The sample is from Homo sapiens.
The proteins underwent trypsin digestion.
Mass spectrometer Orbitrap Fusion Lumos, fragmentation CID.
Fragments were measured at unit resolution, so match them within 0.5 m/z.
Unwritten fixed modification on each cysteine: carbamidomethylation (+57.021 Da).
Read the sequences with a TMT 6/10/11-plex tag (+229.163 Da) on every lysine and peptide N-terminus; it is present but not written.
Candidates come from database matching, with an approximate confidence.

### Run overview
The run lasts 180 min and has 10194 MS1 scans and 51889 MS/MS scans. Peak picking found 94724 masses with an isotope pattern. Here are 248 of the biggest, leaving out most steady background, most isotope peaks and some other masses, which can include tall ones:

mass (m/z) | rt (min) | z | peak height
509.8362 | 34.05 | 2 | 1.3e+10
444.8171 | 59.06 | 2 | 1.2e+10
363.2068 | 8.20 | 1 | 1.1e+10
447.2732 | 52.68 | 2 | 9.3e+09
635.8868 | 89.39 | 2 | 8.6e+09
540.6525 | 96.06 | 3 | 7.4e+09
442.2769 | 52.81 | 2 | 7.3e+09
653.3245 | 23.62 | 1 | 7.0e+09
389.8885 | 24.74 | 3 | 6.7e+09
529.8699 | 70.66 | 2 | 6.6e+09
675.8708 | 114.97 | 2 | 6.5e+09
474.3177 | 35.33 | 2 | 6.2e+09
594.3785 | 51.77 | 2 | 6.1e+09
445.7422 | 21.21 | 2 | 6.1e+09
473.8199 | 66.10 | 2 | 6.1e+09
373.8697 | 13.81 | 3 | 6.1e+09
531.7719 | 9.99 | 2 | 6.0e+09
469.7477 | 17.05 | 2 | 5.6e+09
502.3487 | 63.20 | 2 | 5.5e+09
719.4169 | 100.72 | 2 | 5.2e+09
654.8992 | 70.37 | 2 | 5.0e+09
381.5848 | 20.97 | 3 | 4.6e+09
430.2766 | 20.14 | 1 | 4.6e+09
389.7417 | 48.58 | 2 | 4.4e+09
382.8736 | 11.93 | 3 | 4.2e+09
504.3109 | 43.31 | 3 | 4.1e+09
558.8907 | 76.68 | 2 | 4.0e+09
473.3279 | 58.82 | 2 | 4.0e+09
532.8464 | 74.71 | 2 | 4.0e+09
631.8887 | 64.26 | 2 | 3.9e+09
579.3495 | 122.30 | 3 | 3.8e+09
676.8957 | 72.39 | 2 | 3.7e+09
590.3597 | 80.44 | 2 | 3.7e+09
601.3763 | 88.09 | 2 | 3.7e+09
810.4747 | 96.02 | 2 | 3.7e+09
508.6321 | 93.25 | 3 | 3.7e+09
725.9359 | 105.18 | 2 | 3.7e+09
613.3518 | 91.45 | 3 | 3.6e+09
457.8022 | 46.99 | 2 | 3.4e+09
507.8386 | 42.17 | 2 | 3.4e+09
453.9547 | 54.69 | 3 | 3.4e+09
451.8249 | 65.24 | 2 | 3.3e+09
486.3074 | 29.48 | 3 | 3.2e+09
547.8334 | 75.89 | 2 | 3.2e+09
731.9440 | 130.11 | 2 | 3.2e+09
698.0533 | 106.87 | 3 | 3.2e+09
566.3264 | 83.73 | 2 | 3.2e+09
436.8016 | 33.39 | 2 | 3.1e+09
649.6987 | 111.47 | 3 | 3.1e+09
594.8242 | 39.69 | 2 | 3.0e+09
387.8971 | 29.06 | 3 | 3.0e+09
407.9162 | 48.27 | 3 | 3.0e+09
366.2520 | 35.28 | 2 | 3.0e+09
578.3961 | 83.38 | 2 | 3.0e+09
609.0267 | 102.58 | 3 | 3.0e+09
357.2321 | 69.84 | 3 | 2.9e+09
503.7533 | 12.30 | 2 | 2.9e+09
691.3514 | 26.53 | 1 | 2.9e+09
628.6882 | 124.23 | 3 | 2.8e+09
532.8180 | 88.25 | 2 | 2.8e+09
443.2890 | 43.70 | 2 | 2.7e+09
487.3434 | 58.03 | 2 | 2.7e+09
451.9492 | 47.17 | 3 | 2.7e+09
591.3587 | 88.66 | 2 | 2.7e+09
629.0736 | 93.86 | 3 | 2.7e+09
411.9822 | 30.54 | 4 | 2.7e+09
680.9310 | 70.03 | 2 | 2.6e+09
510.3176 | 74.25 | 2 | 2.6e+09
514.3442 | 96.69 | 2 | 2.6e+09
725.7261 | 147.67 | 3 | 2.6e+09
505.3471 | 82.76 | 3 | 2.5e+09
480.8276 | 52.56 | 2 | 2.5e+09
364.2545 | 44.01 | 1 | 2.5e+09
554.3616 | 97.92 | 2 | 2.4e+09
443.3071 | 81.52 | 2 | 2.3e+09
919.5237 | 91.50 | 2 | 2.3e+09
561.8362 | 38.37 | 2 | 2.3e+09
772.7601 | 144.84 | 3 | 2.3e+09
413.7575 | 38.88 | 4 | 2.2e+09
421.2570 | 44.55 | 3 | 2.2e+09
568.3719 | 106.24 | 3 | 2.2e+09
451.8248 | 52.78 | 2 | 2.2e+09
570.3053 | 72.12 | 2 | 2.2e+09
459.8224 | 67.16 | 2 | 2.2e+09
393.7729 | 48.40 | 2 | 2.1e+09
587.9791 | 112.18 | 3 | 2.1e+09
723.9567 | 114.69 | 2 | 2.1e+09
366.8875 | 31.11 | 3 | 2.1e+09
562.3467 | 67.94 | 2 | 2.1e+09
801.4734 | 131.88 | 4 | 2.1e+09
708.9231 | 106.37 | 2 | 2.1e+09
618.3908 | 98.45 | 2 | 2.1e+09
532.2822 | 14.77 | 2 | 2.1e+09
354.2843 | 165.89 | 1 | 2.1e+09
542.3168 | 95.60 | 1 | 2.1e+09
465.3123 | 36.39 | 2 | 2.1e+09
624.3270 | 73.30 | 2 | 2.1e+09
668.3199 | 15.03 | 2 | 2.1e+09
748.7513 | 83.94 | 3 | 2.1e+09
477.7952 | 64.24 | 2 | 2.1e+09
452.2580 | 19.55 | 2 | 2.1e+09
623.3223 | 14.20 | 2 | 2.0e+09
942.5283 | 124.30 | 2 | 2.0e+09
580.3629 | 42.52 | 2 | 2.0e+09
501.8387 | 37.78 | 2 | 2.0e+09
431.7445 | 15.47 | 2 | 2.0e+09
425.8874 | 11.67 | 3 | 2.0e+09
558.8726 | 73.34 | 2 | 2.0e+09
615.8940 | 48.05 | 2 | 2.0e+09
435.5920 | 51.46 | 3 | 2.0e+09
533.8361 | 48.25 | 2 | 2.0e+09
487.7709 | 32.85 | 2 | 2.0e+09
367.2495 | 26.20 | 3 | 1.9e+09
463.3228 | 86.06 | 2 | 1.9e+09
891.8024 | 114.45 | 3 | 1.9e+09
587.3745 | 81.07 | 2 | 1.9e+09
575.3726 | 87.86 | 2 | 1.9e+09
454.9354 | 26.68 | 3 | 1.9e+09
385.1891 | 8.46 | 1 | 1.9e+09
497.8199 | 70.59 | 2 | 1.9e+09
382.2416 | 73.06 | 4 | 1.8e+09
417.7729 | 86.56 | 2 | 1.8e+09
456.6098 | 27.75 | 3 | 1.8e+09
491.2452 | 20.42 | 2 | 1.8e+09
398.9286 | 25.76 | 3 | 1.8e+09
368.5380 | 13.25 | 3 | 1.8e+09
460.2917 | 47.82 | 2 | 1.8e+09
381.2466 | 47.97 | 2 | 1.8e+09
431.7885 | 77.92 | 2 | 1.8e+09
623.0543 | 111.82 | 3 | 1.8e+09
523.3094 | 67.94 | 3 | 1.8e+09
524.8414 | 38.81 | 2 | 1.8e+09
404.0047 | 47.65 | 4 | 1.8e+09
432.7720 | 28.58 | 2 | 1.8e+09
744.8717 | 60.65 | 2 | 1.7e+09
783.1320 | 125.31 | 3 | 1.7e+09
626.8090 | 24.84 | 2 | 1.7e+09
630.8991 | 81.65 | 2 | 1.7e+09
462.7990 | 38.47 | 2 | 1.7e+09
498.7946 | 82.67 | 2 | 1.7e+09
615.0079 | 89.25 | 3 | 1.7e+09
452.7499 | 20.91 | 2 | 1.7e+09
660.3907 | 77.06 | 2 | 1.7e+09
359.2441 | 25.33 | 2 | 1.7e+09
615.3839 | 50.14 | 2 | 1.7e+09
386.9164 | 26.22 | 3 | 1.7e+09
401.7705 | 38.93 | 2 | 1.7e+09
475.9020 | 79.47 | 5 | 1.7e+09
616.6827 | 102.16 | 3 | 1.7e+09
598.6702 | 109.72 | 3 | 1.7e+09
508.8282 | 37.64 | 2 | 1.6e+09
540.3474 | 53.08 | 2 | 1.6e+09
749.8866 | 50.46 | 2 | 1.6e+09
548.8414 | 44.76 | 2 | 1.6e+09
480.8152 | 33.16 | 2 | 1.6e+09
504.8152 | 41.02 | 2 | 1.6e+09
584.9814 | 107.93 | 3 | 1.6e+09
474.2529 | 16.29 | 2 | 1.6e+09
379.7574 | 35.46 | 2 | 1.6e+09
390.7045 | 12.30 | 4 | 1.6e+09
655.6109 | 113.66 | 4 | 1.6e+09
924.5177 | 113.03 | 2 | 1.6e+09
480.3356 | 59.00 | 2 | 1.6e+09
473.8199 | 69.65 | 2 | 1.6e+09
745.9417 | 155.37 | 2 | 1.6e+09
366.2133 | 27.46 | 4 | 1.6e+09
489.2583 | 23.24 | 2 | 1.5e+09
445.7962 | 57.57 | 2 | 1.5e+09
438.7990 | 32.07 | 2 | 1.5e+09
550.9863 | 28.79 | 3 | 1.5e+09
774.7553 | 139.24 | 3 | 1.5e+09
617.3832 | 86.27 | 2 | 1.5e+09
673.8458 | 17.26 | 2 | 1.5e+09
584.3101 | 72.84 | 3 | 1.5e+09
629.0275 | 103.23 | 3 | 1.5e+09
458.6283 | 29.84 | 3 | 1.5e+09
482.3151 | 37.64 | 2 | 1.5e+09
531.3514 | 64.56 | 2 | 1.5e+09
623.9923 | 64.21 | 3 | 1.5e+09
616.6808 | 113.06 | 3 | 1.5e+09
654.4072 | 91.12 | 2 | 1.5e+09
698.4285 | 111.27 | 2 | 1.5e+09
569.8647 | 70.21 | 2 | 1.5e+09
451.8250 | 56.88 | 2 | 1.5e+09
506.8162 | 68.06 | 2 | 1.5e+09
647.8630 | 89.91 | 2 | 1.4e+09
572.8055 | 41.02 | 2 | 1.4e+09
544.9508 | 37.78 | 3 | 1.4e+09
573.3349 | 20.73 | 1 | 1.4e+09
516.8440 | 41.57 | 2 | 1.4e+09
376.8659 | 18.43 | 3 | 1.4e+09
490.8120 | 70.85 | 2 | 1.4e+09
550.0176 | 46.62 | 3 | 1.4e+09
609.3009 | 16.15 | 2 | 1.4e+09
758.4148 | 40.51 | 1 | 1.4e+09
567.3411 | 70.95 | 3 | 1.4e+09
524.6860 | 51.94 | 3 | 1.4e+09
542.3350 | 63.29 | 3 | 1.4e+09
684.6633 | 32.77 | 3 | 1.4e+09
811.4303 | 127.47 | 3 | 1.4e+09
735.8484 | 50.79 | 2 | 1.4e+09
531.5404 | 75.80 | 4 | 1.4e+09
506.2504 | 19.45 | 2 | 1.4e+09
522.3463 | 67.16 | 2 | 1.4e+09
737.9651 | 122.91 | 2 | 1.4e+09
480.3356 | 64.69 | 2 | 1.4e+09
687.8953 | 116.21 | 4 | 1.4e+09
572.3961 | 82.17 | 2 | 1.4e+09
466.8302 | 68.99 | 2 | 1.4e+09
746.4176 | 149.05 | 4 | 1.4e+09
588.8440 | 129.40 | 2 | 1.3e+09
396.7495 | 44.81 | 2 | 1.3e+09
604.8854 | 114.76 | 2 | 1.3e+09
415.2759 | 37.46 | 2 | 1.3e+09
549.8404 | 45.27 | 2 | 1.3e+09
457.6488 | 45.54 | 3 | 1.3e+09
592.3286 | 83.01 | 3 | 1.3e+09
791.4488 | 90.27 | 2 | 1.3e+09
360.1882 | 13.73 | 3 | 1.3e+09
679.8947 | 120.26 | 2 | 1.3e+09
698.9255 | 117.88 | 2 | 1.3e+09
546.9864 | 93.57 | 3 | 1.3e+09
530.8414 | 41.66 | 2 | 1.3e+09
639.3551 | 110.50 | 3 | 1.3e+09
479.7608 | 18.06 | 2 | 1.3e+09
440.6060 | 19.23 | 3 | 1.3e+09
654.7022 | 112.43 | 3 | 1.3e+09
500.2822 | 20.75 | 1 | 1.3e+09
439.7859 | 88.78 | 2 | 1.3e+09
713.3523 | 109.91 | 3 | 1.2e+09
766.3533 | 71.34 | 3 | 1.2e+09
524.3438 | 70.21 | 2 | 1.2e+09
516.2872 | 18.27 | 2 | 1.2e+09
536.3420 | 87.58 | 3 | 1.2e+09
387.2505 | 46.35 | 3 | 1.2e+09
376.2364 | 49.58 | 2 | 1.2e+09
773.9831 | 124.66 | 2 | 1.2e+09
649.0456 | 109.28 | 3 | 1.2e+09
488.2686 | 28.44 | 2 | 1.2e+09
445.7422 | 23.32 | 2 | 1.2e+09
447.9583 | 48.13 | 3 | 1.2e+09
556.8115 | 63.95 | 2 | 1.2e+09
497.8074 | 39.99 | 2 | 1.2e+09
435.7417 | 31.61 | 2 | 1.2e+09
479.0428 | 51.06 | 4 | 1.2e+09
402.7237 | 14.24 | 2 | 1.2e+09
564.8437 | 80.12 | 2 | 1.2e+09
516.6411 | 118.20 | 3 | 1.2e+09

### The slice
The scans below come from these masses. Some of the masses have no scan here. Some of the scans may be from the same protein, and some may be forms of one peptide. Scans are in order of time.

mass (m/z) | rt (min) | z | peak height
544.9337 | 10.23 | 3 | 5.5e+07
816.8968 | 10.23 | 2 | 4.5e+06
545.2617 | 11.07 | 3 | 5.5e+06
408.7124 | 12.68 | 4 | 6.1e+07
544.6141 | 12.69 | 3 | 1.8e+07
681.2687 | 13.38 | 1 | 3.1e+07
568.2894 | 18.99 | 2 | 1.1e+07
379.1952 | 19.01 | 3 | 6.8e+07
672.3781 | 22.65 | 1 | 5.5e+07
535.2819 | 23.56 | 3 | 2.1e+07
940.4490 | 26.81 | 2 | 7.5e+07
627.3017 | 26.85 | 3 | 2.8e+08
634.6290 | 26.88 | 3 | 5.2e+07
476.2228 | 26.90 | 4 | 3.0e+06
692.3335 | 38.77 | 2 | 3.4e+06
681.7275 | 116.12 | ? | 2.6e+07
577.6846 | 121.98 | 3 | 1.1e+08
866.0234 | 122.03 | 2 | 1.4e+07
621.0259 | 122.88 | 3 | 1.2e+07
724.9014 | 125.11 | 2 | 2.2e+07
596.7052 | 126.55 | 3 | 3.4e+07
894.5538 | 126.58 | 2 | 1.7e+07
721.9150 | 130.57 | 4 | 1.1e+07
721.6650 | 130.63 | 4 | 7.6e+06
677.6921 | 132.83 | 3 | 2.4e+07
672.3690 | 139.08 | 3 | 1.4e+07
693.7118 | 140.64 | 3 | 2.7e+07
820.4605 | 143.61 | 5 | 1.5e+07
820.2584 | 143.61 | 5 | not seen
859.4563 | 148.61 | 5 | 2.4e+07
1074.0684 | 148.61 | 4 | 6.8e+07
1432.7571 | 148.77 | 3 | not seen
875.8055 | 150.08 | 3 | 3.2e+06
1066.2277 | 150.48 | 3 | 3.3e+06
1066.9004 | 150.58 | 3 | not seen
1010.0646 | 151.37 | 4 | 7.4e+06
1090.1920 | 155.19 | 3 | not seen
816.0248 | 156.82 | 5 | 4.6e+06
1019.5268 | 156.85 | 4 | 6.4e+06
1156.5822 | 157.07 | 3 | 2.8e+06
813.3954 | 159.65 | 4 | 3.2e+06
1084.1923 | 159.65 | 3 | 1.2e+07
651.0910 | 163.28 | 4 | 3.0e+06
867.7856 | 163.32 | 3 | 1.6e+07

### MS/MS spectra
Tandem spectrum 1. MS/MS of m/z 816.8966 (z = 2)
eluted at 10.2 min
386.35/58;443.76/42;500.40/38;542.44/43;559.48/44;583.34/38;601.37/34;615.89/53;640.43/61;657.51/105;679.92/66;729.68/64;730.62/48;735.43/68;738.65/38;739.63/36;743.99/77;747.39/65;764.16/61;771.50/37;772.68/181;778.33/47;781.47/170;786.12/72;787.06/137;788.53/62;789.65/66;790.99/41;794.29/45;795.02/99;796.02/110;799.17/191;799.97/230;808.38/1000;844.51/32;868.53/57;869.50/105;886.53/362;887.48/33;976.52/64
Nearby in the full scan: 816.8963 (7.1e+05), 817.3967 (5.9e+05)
Marked peaks: y7 747.39; y9 976.52; b1 386.35; b2 542.44; b3 657.51; b4 771.50; b5 886.53; b11++ 772.68; y6-NH3 601.37; b3-NH3 640.43; b5-H2O 868.53; b5-NH3 869.50; p-H2O++ 808.38; b5 13C 887.48
Top candidate: RRDNDETNQQGA
ID confidence: high, 99%

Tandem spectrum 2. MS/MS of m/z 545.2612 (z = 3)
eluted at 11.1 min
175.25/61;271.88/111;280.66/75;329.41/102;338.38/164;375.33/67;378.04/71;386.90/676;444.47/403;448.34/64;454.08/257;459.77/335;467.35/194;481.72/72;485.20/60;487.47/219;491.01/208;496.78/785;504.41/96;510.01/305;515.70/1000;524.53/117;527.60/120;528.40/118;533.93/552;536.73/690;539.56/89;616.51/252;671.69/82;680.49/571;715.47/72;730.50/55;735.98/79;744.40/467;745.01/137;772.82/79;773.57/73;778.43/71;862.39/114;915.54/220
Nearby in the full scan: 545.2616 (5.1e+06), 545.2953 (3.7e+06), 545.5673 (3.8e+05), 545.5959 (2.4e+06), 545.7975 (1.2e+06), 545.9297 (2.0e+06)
Marked peaks: y8 862.39; b2++ 271.88; b3++ 329.41; b4++ 386.90; b5++ 444.47; b8++ 616.51; b9++ 680.49; b9+++ 454.08; b10++ 744.40; b10+++ 496.78; b11++ 772.82; b11+++ 515.70; b9-H2O++ or b9-NH3++ 671.69; p-H2O+++ 539.56
Top candidate: RRDN(+0.98)DETNQQGA
ID confidence: medium, 80%
Competing matches: RRDNDETN(+0.98)QQGA [very low, 5%]
Too few site-determining ions to place the modification firmly.

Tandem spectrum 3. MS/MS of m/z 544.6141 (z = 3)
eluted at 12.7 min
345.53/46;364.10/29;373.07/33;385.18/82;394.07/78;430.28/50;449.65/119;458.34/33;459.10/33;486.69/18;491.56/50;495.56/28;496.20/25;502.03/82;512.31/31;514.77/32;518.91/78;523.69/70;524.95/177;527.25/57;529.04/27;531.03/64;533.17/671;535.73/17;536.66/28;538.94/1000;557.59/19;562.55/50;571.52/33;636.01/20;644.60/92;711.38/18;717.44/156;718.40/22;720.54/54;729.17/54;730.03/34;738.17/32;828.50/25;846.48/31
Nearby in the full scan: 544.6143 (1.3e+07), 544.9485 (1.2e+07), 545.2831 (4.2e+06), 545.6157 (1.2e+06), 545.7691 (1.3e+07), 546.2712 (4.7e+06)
Marked peaks: y5 491.56; y7 717.44; y8 846.48; y9++ 502.03; y11++ 644.60; b1 345.53; b7++ 571.52; b4-H2O++ 385.18; b5-H2O++ 449.65; p-H2O+++ 538.94; y7 13C 718.40
Top candidate: DREREPEAASSR
ID confidence: high, 99%

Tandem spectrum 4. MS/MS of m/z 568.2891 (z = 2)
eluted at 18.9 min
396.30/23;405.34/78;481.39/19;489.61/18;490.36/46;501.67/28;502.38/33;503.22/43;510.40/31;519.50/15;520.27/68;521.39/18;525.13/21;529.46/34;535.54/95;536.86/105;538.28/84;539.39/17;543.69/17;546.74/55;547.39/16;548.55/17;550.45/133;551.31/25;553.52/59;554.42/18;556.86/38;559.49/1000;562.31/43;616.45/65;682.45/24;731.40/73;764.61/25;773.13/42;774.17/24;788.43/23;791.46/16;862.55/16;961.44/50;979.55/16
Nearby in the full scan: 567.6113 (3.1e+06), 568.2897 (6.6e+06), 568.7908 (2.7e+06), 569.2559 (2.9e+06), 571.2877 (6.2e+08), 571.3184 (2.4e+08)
Marked peaks: y3 405.34; y4 520.27; y6++ 396.30; b3 616.45; b4 731.40; b6 961.44; y4-H2O 502.38; y4-NH3 503.22; p-H2O++ 559.49; y4 13C 521.39
Top candidate: DRDDMVR
ID confidence: fairly high, 95%

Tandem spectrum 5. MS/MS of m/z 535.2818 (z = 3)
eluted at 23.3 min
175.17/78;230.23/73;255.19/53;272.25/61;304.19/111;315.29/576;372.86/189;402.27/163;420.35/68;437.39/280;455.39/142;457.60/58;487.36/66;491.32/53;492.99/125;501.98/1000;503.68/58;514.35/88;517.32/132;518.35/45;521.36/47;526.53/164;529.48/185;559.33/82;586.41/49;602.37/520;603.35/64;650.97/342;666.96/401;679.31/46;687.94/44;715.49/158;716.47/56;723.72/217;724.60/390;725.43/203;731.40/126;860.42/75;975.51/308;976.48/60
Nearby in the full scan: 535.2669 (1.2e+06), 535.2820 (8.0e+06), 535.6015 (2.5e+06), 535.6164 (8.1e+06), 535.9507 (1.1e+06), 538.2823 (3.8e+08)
Marked peaks: y1 175.17; y2 272.25; y3++ 315.29; y4++ 372.86; y5++ 437.39; y6++ 501.98; y7++ 559.33; b2 487.36; b3 602.37; b4 731.40; b5 860.42; b6 975.51; b7++ 666.96; b8++ 715.49; y2-NH3 255.19; y6-H2O++ 492.99; p-H2O+++ 529.48; b3 13C 603.35; b6 13C 976.48
Top candidate: QEDEEDKPR
ID confidence: high, 99%

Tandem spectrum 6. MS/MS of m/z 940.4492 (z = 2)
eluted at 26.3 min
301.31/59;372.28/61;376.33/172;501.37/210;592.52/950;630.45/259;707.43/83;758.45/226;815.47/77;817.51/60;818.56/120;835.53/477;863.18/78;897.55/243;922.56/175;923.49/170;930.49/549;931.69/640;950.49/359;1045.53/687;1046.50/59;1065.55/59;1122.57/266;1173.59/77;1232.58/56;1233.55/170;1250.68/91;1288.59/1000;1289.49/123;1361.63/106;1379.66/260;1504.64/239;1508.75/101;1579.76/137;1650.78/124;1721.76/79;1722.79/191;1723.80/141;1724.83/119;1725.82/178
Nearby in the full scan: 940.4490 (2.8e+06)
Marked peaks: y1 376.33; y3 592.52; y4 707.43; y5 835.53; y6 950.49; y7 1065.55; y8 1122.57; y9 1250.68; y10 1379.66; y11 1508.75; y12 1579.76; b1 301.31; b2 372.28; b3 501.37; b4 630.45; b5 758.45; b6 815.47; b7 930.49; b8 1045.53; b9 1173.59; b10 1288.59; b12 1504.64; y5-H2O 817.51; y5-NH3 818.56; y9-H2O 1232.58; y9-NH3 1233.55; y10-H2O 1361.63; p-H2O++ 931.69; b8 13C 1046.50; b10 13C 1289.49
Top candidate: AAEEQGDDQDSEK
ID confidence: high, 99%

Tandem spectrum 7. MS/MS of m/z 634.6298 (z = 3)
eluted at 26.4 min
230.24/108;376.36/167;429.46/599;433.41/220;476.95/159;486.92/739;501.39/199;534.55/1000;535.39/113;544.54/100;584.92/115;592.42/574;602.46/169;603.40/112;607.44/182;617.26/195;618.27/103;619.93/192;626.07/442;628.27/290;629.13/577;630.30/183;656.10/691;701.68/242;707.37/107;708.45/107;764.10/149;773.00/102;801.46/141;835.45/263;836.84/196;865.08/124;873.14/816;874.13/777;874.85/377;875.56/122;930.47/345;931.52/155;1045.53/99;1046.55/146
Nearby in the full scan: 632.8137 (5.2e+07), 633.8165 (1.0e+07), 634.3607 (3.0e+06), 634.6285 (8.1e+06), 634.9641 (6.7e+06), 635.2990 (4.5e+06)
Relative to scan 6, the neutral mass is about 21.98 Da heavier. The peaks in common include scan 6's b3, b7, y1, y3, y4 and y5.
Marked peaks: y1 376.36; y3 592.42; y4 707.37; y5 835.45; y6++ 486.92; y7++ 544.54; y10++ 701.68; y12++ 801.46; b3 501.39; b7 930.47; b8++ 534.55; b10++ 656.10; b12++ 764.10; b7 13C 931.52
Top candidate: AAEEQGDDQDSEK with a sodium ion in place of a proton (+21.982 Da) (unlocalised)
ID confidence: fairly high, 90%

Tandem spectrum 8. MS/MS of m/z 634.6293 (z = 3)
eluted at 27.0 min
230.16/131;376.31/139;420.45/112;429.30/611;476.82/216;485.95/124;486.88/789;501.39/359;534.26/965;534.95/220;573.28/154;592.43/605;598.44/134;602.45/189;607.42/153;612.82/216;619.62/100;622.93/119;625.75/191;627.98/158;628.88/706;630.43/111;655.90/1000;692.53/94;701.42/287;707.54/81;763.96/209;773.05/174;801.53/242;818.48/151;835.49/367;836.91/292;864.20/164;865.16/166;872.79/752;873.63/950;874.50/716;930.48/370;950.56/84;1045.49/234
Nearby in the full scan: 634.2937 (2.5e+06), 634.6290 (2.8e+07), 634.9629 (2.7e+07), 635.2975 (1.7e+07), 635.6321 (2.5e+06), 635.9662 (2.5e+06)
Same precursor as scan 7. A modification may sit on another residue here, which would move the fragments between the two sites. Shared peaks include scan 7's b10++, b12++, y1, y3, y4, y5, y10++ and y12++.
Marked peaks: y1 376.31; y3 592.43; y4 707.54; y5 835.49; y6 950.56; y10++ 701.42; y12++ 801.53; b3 501.39; b4 630.43; b7++ 476.82; b8++ 534.26; b9++ 598.44; b10++ 655.90; b12++ 763.96; y5-NH3 818.48; y9-H2O++ 627.98; y10-H2O++ 692.53; a4 602.45; p-H2O+++ 628.88
Top candidate: AAEEQGDDQDSEK, carrying a sodium ion in place of a proton (+21.982 Da) at an undetermined site
ID confidence: fairly high, 90%

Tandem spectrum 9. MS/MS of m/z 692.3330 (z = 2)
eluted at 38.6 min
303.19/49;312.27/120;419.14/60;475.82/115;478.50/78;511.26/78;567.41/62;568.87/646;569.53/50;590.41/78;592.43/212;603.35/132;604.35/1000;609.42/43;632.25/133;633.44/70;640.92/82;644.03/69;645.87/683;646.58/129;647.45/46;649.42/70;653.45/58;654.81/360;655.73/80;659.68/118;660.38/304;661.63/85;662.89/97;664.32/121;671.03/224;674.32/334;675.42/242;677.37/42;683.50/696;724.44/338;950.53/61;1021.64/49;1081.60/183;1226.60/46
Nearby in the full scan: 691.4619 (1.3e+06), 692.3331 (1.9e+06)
Marked peaks: y7 660.38; b3 609.42; b4 724.44; b6 950.53; b6++ 475.82; b7 1021.64; b7++ 511.26; b8++ 568.87; b9++ 604.35; b10++ 654.81; p-H2O++ 683.50
Top candidate: LEHDPEADATG
ID confidence: high, 99%

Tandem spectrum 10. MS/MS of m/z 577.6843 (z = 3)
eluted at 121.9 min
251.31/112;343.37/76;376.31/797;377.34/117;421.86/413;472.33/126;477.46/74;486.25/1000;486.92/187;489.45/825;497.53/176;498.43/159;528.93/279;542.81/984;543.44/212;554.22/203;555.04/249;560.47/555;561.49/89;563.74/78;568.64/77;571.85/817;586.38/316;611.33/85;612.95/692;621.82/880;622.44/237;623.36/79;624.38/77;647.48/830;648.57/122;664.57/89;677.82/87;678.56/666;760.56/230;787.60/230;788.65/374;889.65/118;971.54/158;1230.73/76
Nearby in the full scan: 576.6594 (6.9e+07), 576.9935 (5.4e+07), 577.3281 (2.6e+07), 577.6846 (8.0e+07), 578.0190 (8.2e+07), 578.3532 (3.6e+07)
Marked peaks: y1 376.31; y2 489.45; y3 560.47; y4 647.48; y5 760.56; y6 889.65; y9 1230.73; b2++ 251.31; b5++ 421.86; b6 971.54; b6++ 486.25; b7++ 542.81; b9++ 621.82; b10++ 678.56; y2-NH3 472.33; y10-H2O++ 664.57; b6-H2O++ 477.46; b9-H2O++ 612.95; a3 or b8++ 586.38; p-H2O+++ 571.85; y1 13C 377.34; y3 13C 561.49; y4 13C 648.57
Top candidate: RDIVEELSALK
ID confidence: high, 99%

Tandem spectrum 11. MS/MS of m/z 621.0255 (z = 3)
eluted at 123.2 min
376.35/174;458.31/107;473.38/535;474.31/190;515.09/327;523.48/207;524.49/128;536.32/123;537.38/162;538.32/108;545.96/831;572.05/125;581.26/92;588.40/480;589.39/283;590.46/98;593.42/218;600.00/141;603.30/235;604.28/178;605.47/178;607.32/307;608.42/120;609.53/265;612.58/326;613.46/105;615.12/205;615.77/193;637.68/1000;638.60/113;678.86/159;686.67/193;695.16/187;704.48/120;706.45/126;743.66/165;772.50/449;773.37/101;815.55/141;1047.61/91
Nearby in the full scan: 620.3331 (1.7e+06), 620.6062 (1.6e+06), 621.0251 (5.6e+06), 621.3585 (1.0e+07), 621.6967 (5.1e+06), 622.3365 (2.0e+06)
Marked peaks: y1 376.35; y2 473.38; y3 588.40; y5 815.55; b9++ 637.68; b10++ 695.16; b11++ 743.66; b7-H2O++ 515.09; b8-H2O++ 572.05; p-H2O+++ 615.12
Top candidate: VFLPCTVNLDPK
ID confidence: high, 99%

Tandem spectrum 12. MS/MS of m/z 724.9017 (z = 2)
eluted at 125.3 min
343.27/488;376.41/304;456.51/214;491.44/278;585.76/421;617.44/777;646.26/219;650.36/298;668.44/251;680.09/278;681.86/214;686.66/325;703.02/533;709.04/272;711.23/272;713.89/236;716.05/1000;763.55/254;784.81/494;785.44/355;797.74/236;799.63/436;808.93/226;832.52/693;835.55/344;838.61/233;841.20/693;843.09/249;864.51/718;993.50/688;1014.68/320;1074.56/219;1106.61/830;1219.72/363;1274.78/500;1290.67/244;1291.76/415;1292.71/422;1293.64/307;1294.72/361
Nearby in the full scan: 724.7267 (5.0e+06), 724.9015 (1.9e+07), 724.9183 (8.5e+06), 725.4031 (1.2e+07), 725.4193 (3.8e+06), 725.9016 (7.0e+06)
Marked peaks: y5 650.36; y6 763.55; y7 864.51; y8 993.50; y9 1106.61; b1 343.27; b2 456.51; b5 799.63; b7 1014.68; b9 1274.78; b4-H2O 668.44; p-H2O++ 716.05
Top candidate: LLETLSQMER
ID confidence: high, 99%

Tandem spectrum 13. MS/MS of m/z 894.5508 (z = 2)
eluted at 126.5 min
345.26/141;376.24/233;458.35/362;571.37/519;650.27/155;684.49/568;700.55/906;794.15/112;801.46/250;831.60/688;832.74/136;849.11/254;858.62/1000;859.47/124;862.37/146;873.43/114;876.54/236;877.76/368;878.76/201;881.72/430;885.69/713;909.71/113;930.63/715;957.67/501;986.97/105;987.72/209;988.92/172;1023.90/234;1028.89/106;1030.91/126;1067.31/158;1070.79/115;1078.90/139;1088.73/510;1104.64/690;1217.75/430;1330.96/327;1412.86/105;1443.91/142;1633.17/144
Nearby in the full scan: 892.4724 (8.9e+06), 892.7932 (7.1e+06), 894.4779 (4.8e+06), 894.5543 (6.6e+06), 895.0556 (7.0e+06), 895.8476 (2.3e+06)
Marked peaks: y1 376.24; y4 700.55; y5 801.46; y6 858.62; y7 957.67; y8 1104.64; y9 1217.75; y10 1330.96; y11 1443.91; b1 345.26; b2 458.35; b3 571.37; b4 684.49; b5 831.60; b6 930.63; b7 987.72; b8 1088.73; b11 1412.86; b8-H2O 1070.79; p-H2O++ 885.69; b5 13C 832.74; y6 13C 859.47
Top candidate: DIIIFVGTPVQK
ID confidence: high, 99%

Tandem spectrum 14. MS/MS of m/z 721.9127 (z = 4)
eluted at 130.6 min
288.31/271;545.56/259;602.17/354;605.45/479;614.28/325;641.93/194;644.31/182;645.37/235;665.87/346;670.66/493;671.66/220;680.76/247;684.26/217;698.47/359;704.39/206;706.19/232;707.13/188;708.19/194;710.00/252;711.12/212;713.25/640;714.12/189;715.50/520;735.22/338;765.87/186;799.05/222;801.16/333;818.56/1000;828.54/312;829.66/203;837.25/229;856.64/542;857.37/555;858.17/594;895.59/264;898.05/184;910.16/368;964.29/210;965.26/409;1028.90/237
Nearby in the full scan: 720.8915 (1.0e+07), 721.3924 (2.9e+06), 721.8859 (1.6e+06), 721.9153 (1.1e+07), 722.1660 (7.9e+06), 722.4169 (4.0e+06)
Marked peaks: y9++ 801.16; y10++ 858.17; y11+++ 605.45; y12++ 965.26; y13++ 1028.90; y17+++ 818.56; b4 644.31; b6 828.54; b11++ 708.19; b14++ 898.05; b18+++ 837.25; b5 or y2-H2O 715.50; b6 13C 829.66
Top candidate: AMVLALQDVNMEHLEN(+0.98)LKK
ID confidence: medium, 65%
Competing matches: AMVLALQDVNMEHLENLKK as its M+1 isotope [very low, 20%]
The extra dalton could be deamidation or an isotope peak.

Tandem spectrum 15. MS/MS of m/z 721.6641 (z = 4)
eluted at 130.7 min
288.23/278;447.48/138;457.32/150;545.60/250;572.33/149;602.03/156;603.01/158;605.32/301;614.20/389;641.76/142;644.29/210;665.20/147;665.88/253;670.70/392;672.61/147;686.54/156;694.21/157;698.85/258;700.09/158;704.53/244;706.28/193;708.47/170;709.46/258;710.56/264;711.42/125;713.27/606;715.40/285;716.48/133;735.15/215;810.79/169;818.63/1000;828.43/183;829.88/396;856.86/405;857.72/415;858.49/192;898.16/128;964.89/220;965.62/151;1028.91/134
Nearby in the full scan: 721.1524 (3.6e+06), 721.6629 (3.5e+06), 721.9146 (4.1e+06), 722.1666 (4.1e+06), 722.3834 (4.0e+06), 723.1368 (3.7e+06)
Marked peaks: y6++ 602.03; y7++ 670.70; y8++ 735.15; y10++ 857.72; y11+++ 605.32; y12++ 964.89; y13++ 1028.91; b4 644.29; b5 715.40; b6 828.43; b11++ 708.47; b14++ or y11-H2O++ 898.16; b5 13C 716.48
Top candidate: AMVLALQDVNMEHLENLKK
ID confidence: high, 99%

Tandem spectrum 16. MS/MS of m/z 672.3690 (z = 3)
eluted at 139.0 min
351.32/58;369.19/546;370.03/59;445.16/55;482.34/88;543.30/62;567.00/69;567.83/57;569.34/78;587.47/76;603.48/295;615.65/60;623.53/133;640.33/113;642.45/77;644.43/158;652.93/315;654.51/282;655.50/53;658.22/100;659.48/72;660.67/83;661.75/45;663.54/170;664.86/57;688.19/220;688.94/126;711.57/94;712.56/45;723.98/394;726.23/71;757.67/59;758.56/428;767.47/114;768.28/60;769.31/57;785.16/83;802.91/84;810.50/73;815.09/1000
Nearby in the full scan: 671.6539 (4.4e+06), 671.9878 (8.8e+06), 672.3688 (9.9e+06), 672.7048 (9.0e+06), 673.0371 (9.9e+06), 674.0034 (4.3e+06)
Marked peaks: y3 369.19; y4 482.34; y5 569.34; y6 640.33; y7 711.57; y8 810.50; b9++ 603.48; b10++ 652.93; b12++ 723.98; b13++ 767.47; y3-H2O 351.32; b13-H2O++ 758.56; b14-H2O++ 815.09; y3 13C 370.03; y7 13C 712.56
Top candidate: FLNEGVMNAVAASLPPR
ID confidence: fairly high, 90%

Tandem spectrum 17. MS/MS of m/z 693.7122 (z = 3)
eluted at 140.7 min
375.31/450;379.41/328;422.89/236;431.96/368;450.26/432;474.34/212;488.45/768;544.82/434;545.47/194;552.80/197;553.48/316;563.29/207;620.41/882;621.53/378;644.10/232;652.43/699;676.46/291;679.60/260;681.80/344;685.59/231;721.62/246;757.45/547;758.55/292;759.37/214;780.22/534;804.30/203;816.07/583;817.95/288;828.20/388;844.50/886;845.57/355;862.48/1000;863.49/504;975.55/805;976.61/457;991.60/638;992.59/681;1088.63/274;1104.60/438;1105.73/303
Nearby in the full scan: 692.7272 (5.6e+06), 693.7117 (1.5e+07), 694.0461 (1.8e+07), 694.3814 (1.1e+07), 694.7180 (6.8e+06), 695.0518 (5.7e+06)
Marked peaks: y4 450.26; y5 563.29; y6 620.41; y7 757.45; y7++ 379.41; y8 844.50; y8++ 422.89; y9 991.60; y10 1104.60; y10++ 552.80; b4 652.43; b6 862.48; b7 975.55; b8 1088.63; b8++ 544.82; b11-H2O++ 721.62; y3-H2O or b5++ 375.31; y6 13C 621.53; y7 13C 758.55; y8 13C 845.57; b6 13C 863.49; b7 13C 976.61; y10 13C 1105.73
Top candidate: DSGYPLIIFSHGLGAFR
ID confidence: high, 99%

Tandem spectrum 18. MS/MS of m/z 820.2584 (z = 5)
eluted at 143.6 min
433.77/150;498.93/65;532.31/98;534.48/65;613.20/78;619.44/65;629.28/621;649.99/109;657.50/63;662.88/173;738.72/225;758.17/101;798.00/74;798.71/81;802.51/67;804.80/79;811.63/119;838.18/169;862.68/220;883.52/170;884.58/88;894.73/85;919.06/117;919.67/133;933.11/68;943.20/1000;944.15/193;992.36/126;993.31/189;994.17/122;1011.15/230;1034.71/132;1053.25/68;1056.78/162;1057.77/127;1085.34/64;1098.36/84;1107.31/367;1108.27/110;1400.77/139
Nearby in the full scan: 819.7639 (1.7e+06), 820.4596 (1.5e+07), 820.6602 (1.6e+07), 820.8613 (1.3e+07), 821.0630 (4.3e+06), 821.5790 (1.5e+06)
Marked peaks: y7++ 649.99; y9++ 758.17; y10++ 838.18; y11++ 894.73; y12++ 943.20; y20+++ 1011.15; y21+++ 1034.71; b6 883.52; b7++ 498.93; b8++ 534.48; b10++ 619.44; b11++ 798.00; b12++ 862.68; b13++ 919.06; b15++ 1056.78; b16++ 1107.31; b22+++ 1053.25; b23+++ 1085.34; b16-H2O++ 1098.36; b14++ or y19+++ 992.36; b6 13C 884.58
Top candidate: AQPLEDLAGLKELFQTPICTDKPTTHEK
ID confidence: high, 99%

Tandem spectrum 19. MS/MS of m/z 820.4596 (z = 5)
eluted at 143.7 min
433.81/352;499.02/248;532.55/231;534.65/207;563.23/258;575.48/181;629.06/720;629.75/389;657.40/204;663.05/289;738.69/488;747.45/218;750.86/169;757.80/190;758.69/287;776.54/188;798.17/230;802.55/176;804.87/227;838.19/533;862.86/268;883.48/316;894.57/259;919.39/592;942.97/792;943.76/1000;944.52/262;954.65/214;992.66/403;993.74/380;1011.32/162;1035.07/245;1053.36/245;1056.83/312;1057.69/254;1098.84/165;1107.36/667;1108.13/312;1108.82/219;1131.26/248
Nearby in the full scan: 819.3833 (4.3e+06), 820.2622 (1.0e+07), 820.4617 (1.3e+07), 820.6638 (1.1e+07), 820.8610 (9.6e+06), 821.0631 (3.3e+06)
Marked peaks: y10++ 838.19; y11++ 894.57; y12++ 942.97; y15++ 1131.26; b6 883.48; b11++ 798.17; b12++ 862.86; b13++ 919.39; b14++ 992.66; b15++ 1056.83; b16++ 1107.36
Top candidate: AQPLEDLAGLKELFQTPICTDKPTTHEK as its M+1 isotope
ID confidence: high, 98%

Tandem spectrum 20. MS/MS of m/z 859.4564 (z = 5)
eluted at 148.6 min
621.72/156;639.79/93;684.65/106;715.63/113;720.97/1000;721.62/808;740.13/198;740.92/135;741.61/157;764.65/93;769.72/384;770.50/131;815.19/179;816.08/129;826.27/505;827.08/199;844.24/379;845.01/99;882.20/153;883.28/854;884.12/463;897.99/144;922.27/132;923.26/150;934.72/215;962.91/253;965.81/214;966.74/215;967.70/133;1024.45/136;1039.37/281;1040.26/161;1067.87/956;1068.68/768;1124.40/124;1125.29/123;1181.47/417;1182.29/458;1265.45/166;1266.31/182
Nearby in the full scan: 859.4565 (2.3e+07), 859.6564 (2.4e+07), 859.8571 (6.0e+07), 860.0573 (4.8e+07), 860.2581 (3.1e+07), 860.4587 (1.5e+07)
Marked peaks: y10++ 764.65; y11++ 815.19; y16++ 1067.87; y17++ 1124.40; y18++ 1181.47; y20++ 1265.45; b9++ 684.65; b11++ 769.72; b12++ 826.27; b13++ 883.28; b16++ 1024.45
Top candidate: FQEHLQLQNLGINPANIGFSTLTMESDKFICIR
ID confidence: fairly high, 90%

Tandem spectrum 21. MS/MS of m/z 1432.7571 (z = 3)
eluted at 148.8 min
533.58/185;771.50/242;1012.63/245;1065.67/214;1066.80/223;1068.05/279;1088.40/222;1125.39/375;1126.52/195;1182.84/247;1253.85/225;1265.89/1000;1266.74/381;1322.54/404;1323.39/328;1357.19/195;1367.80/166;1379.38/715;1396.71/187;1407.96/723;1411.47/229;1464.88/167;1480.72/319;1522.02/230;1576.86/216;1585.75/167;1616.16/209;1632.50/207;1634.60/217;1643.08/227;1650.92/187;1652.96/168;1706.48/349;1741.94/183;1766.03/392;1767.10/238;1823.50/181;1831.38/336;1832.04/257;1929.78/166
Marked peaks: y6 1065.67; y6++ 533.58; y9 1396.71; y12 1741.94; y14 1929.78; y16++ 1068.05; y21++ 1322.54; b4 771.50; b6 1012.63; b8 1253.85; b9 1367.80; b10 1480.72; b12 1650.92; b19++ 1182.84; y27-H2O++ 1632.50
Top candidate: FQEHLQLQNLGINPANIGFSTLTMESDKFICIR as its M+3 isotope
ID confidence: medium, 70%
Competing matches: FQEHLQLQNLGINPAN(+0.98)IGFSTLTMESDKFICIR as its M+2 isotope [very low, 15%]
The extra dalton could be deamidation or an isotope peak.

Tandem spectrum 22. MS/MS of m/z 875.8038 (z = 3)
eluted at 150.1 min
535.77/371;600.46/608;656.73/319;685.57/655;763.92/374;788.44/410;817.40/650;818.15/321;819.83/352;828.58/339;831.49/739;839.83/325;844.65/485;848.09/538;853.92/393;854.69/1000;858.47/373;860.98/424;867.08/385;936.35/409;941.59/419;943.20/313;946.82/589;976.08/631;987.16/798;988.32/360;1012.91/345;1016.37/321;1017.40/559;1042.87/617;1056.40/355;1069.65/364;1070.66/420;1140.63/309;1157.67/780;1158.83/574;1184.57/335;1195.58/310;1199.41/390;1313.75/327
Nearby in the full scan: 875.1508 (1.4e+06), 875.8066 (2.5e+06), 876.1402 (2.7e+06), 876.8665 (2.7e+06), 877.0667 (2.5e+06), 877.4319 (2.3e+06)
Marked peaks: y7 831.49; y11 1157.67; y13 1313.75; b5 828.58; b6 941.59; b7 1070.66; b17++ 1016.37; y11 13C 1158.83
Top candidate: EVIQELEELGVGIGVVHAGYER
ID confidence: fairly high, 90%

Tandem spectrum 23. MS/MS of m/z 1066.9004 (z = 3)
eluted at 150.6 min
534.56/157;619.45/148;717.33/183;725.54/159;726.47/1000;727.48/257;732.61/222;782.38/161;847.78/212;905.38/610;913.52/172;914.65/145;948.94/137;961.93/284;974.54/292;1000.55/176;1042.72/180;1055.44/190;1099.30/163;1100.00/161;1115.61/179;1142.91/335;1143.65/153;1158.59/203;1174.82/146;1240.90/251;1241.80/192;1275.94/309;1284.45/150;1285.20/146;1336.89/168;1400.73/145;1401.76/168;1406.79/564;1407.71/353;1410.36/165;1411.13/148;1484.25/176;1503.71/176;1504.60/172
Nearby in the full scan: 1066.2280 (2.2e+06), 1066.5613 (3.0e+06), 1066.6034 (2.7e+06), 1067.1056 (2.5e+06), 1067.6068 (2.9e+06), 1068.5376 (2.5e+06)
Marked peaks: y7 717.33; y9 913.52; y10 1000.55; y11 1115.61; y14 1503.71; b7++ 534.56; b13++ 847.78; b14++ 905.38; b15++ 961.93; b17++ 1099.30; b18++ 1142.91; b20++ 1240.90; b21++ 1284.45; y14 13C 1504.60
Top candidate: RPQLDLDILSSLIDLCDSPVSPAEASR as its M+2 isotope
ID confidence: fairly high, 85%

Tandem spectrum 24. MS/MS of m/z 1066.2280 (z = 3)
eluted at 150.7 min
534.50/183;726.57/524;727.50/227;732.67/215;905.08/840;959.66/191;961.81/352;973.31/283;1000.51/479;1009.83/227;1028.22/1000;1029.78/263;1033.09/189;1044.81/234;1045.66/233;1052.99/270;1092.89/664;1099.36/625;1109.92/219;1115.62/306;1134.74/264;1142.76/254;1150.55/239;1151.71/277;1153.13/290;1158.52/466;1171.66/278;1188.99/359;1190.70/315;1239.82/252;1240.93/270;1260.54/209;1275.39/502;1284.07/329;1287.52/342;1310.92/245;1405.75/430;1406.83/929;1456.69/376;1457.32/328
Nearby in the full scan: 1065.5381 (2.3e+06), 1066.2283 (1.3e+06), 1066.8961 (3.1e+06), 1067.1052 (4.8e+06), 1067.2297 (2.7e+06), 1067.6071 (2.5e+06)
Marked peaks: y10 1000.51; y11 1115.62; y12 1275.39; b7++ 534.50; b14++ 905.08; b15++ 961.81; b17++ 1099.36; b18++ 1142.76; b20++ 1240.93; b21++ 1284.07
Top candidate: RPQLDLDILSSLIDLCDSPVSPAEASR
ID confidence: fairly high, 90%

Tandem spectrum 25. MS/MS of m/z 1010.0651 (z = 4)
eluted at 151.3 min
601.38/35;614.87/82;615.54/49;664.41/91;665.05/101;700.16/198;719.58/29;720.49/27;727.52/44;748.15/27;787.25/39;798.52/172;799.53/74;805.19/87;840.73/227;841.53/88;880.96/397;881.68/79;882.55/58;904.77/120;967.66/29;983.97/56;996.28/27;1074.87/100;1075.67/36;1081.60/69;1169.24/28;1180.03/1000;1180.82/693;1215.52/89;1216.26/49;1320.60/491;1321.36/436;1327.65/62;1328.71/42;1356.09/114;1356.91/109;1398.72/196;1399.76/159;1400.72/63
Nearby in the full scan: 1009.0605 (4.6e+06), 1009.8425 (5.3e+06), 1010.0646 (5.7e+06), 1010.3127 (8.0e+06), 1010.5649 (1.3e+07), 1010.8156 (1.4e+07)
Marked peaks: y22++ 1180.03; y23++ 1215.52; y25++ 1320.60; y25+++ 880.96; y26++ 1356.09; b5 727.52; b6 798.52; b9 1081.60; b10++ 614.87; b11 1327.65; b11++ 664.41; b12 1398.72; b12++ 700.16; b15++ 840.73; y9-H2O 967.66; b11 13C 1328.71; b12 13C 1399.76
Top candidate: SEPALAPADFVAPLAPLPIPSNLFVPTPVSSVRPQGR
ID confidence: fairly high, 90%

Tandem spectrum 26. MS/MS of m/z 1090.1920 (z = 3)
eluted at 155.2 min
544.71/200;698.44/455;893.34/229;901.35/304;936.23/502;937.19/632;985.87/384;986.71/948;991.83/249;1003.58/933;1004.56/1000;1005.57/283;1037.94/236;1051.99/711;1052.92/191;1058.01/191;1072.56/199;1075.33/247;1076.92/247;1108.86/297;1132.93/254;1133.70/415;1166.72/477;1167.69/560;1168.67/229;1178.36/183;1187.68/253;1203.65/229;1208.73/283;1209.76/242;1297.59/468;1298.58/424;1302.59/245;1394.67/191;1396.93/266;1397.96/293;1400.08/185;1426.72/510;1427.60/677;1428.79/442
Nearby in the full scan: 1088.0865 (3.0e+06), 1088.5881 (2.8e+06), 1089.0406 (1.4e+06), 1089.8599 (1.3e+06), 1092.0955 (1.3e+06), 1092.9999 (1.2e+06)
Marked peaks: y8 1003.58; y9 1166.72; y10 1297.59; y11 1396.93; y17++ 1037.94; y24++ 1397.96; b11 1426.72; b15++ 936.23; b16++ 985.87; b18++ 1132.93; y20-H2O++ 1187.68; y10 13C 1298.58
Top candidate: NEAETTSMVSM(+15.99)PLYAVMYPVFNELER as its M+2 isotope
ID confidence: low, 50%
Competing matches: NEAETTSM(+15.99)VSMPLYAVMYPVFNELER as its M+2 isotope [very low, 25%]; N(+0.98)EAETTSM(+15.99)VSMPLYAVMYPVFNELER as its M+1 isotope [very low, 10%]

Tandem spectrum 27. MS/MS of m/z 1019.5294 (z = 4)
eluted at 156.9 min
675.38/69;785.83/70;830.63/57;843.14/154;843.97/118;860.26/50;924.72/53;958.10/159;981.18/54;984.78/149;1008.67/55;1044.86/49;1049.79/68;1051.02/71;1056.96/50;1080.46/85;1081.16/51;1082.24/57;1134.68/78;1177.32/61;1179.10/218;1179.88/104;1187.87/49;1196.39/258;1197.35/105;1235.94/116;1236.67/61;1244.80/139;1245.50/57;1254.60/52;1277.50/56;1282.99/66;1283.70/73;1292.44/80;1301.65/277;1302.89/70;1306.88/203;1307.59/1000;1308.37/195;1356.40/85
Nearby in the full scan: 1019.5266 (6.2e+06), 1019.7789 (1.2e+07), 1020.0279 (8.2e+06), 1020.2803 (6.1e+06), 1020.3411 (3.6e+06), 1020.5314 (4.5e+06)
Marked peaks: y12++ 924.72; y15++ 1081.16; y17++ 1196.39; b4 675.38; b11++ 843.14; b13++ 958.10; b17++ 1179.10; b18++ 1235.94; b19++ 1292.44; b20++ 1356.40; y18-H2O++ or y27+++ 1244.80
Top candidate: DAMQYASESKDTELAEELLQWFLQEEKR
ID confidence: fairly high, 90%

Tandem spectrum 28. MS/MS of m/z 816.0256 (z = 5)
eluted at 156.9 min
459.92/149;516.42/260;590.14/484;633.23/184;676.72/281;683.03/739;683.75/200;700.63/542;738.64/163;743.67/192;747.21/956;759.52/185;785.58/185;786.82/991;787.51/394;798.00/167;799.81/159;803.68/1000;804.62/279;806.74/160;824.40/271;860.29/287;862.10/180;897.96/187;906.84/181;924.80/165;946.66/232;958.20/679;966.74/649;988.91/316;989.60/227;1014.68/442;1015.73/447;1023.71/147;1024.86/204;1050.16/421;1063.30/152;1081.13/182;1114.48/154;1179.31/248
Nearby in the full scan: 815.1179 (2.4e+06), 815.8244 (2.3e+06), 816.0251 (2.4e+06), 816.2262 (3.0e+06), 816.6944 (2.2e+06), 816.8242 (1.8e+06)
Marked peaks: y5++ 459.92; y6++ 516.42; y7++ 590.14; y8++ 683.03; y9++ 747.21; y10++ 803.68; y11++ 860.29; y12++ 924.80; y14++ 1024.86; y14+++ 683.75; y15++ 1081.13; y17+++ 798.00; b10++ 785.58; b13++ 958.20; b14++ 1014.68; b15++ 1050.16; b16++ 1114.48; b17++ 1179.31
Top candidate: DAMQYASESKDTELAEELLQWFLQEEKR as its M+1 isotope
ID confidence: fairly high, 90%

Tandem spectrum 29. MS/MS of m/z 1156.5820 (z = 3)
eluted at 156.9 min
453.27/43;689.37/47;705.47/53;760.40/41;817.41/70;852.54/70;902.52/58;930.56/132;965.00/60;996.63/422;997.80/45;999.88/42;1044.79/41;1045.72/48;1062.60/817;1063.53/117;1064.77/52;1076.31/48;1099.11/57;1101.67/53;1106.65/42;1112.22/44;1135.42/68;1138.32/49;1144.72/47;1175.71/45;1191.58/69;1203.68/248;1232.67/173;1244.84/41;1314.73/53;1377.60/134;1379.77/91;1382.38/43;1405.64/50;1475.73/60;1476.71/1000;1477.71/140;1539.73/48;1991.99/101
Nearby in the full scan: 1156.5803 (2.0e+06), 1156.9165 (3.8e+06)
Marked peaks: y6 705.47; y7 852.54; y9 1062.60; y10 1175.71; y11 1232.67; y12 1379.77; y13 1539.73; y17 1991.99; y17++ 996.63; b10 1191.58; b11 1377.60; b11++ 689.37; b12 1476.71; b16++ 965.00; b20++ 1203.68; b23++ 1382.38; y9 13C 1063.53; b12 13C 1477.71
Top candidate: QTSGATTEADWVPLELCFGIPLFSSELNR
ID confidence: fairly high, 90%

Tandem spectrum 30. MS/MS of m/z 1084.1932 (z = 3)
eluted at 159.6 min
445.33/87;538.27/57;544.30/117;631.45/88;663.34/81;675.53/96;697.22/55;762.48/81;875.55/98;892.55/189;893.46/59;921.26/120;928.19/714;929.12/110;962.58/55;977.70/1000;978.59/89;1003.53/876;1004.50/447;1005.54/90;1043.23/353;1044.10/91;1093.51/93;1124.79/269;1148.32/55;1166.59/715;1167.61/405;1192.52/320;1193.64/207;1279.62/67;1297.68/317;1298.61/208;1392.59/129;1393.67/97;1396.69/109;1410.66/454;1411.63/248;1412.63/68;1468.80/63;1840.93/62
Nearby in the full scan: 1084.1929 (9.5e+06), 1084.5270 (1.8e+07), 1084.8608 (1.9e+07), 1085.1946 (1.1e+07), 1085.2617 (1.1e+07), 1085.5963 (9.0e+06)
Marked peaks: y8 1003.53; y9 1166.59; y10 1297.68; y11 1396.69; y15 1840.93; y15++ 921.26; b3 544.30; b6 875.55; b7 962.58; b8 1093.51; b9 1192.52; b11 1410.66; b14++ 892.55; b15++ 928.19; b16++ 977.70; b17++ 1043.23; b18++ 1124.79; b11-H2O 1392.59; a2 445.33; y8 13C 1004.50; y9 13C 1167.61; b9 13C 1193.64; y10 13C 1298.61; b11 13C 1411.63
Top candidate: NEAETTSMVSMPLYAVMYPVFNELER
ID confidence: fairly high, 90%

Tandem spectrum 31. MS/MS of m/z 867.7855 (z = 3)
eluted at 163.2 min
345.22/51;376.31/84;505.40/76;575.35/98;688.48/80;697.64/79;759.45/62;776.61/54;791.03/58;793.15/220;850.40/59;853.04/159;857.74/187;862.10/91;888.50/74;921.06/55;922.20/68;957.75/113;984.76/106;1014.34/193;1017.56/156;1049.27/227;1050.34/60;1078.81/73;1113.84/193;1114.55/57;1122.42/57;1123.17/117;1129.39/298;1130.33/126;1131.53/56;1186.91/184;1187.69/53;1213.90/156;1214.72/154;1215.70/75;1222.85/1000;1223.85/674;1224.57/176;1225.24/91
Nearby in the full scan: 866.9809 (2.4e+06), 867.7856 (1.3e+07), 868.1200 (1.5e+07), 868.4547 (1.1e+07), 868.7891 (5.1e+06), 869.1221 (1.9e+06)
Marked peaks: y1 376.31; y2 505.40; y10++ 793.15; y11++ 857.74; y12++ 922.20; y13++ 957.75; y14++ 1014.34; y15++ 1078.81; y16++ 1129.39; b1 345.22; b3 575.35; b4 688.48; b5 759.45; b6 888.50; b7 1017.56; b12++ 853.04; b15++ 1049.27; b16++ 1113.84; p-H2O+++ 862.10
Top candidate: DTELAEELLQWFLQEEK, carrying a sodium ion in place of a proton (+21.982 Da) at an undetermined site
ID confidence: fairly high, 90%

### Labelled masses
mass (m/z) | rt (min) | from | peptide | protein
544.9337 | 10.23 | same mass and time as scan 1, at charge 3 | RRDNDETNQQGA | USP39
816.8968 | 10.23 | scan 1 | RRDNDETNQQGA | USP39
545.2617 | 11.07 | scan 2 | RRDN(+0.98)DETNQQGA (site uncertain) | USP39
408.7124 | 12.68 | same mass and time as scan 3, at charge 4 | DREREPEAASSR | USP39
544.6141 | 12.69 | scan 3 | DREREPEAASSR | USP39
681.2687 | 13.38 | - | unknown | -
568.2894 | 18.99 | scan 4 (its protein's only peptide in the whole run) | DRDDMVR | ATP2B3 (or a close relative) (rests on one peptide)
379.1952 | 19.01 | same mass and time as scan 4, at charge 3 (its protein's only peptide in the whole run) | DRDDMVR | ATP2B3 (or a close relative) (rests on one peptide)
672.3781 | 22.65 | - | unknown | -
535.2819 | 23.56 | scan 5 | QEDEEDKPR | SLC38A10
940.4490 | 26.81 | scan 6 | AAEEQGDDQDSEK | HNRNPUL2
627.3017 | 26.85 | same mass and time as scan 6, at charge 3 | AAEEQGDDQDSEK | HNRNPUL2
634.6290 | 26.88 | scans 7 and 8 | AAEEQGDDQDSEK + a sodium ion in place of a proton (+21.982 Da) (site open) | HNRNPUL2
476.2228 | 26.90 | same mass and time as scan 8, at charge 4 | AAEEQGDDQDSEK plus a sodium ion in place of a proton (+21.982 Da), site not determined | HNRNPUL2
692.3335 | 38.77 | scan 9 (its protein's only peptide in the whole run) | LEHDPEADATG | ERAP1 (rests on one peptide)
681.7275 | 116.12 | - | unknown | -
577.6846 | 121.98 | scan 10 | RDIVEELSALK | MKI67
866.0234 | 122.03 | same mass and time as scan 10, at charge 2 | RDIVEELSALK | MKI67
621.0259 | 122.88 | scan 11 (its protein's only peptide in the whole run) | VFLPCTVNLDPK | KIDINS220 (rests on one peptide)
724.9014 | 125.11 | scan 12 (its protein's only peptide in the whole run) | LLETLSQMER | TPCN1 (rests on one peptide)
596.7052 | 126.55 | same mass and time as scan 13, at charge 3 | DIIIFVGTPVQK | MKI67
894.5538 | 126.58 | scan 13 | DIIIFVGTPVQK | MKI67
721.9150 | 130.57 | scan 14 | AMVLALQDVNMEHLEN(+0.98)LKK (uncertain) | RMI1
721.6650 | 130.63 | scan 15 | AMVLALQDVNMEHLENLKK | RMI1
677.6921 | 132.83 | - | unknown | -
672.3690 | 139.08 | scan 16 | FLNEGVMNAVAASLPPR | FASTKD5
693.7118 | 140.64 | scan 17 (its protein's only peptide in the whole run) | DSGYPLIIFSHGLGAFR | PAFAH2 (rests on one peptide)
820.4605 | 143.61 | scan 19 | AQPLEDLAGLKELFQTPICTDKPTTHEK as its M+1 isotope | MKI67
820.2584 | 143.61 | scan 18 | AQPLEDLAGLKELFQTPICTDKPTTHEK | MKI67
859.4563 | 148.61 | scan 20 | FQEHLQLQNLGINPANIGFSTLTMESDKFICIR | CLTC
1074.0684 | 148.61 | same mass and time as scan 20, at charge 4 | FQEHLQLQNLGINPANIGFSTLTMESDKFICIR | CLTC
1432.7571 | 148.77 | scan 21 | FQEHLQLQNLGINPANIGFSTLTMESDKFICIR as its M+3 isotope (uncertain) | CLTC
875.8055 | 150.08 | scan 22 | EVIQELEELGVGIGVVHAGYER | DNAJC16
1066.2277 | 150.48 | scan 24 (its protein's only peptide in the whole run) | RPQLDLDILSSLIDLCDSPVSPAEASR | FAM110A (rests on one peptide)
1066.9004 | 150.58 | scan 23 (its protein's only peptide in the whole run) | RPQLDLDILSSLIDLCDSPVSPAEASR as its M+2 isotope | FAM110A (rests on one peptide)
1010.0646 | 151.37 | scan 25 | SEPALAPADFVAPLAPLPIPSNLFVPTPVSSVRPQGR | a variant or close relative of SEC16A
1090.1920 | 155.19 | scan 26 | NEAETTSMVSM(+15.99)PLYAVMYPVFNELER as its M+2 isotope (modification uncertain) | PDCD10
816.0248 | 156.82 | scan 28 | DAMQYASESKDTELAEELLQWFLQEEKR as its M+1 isotope | CLTC
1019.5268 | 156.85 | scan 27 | DAMQYASESKDTELAEELLQWFLQEEKR | CLTC
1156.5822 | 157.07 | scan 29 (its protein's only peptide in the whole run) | QTSGATTEADWVPLELCFGIPLFSSELNR | FAM91A1 (rests on one peptide)
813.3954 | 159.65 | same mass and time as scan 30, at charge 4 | NEAETTSMVSMPLYAVMYPVFNELER | PDCD10
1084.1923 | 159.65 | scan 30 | NEAETTSMVSMPLYAVMYPVFNELER | PDCD10
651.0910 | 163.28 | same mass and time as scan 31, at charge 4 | DTELAEELLQWFLQEEK, carrying a sodium ion in place of a proton (+21.982 Da) at an undetermined site | CLTC
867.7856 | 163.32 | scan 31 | DTELAEELLQWFLQEEK + a sodium ion in place of a proton (+21.982 Da) (site open) | CLTC

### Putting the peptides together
- Scans 1, 2 and 3: 2 peptides of Ubiquitin carboxyl-terminal hydrolase 39 (USP39, Q53GS9). These scans cover residues 33-44 and 554-565 of its 565 residues.
- Scans 10, 13, 18 and 19: 3 peptides of Proliferation marker protein Ki-67 (MKI67, P46013). These scans cover residues 1308-1319, 2128-2138 and 2188-2215 of its 3256 residues.
- Scans 20, 21, 27, 28 and 31: 3 peptides of Clathrin heavy chain 1 (CLTC, Q00610). These scans cover residues 9-41 and 1536-1563 of its 1675 residues.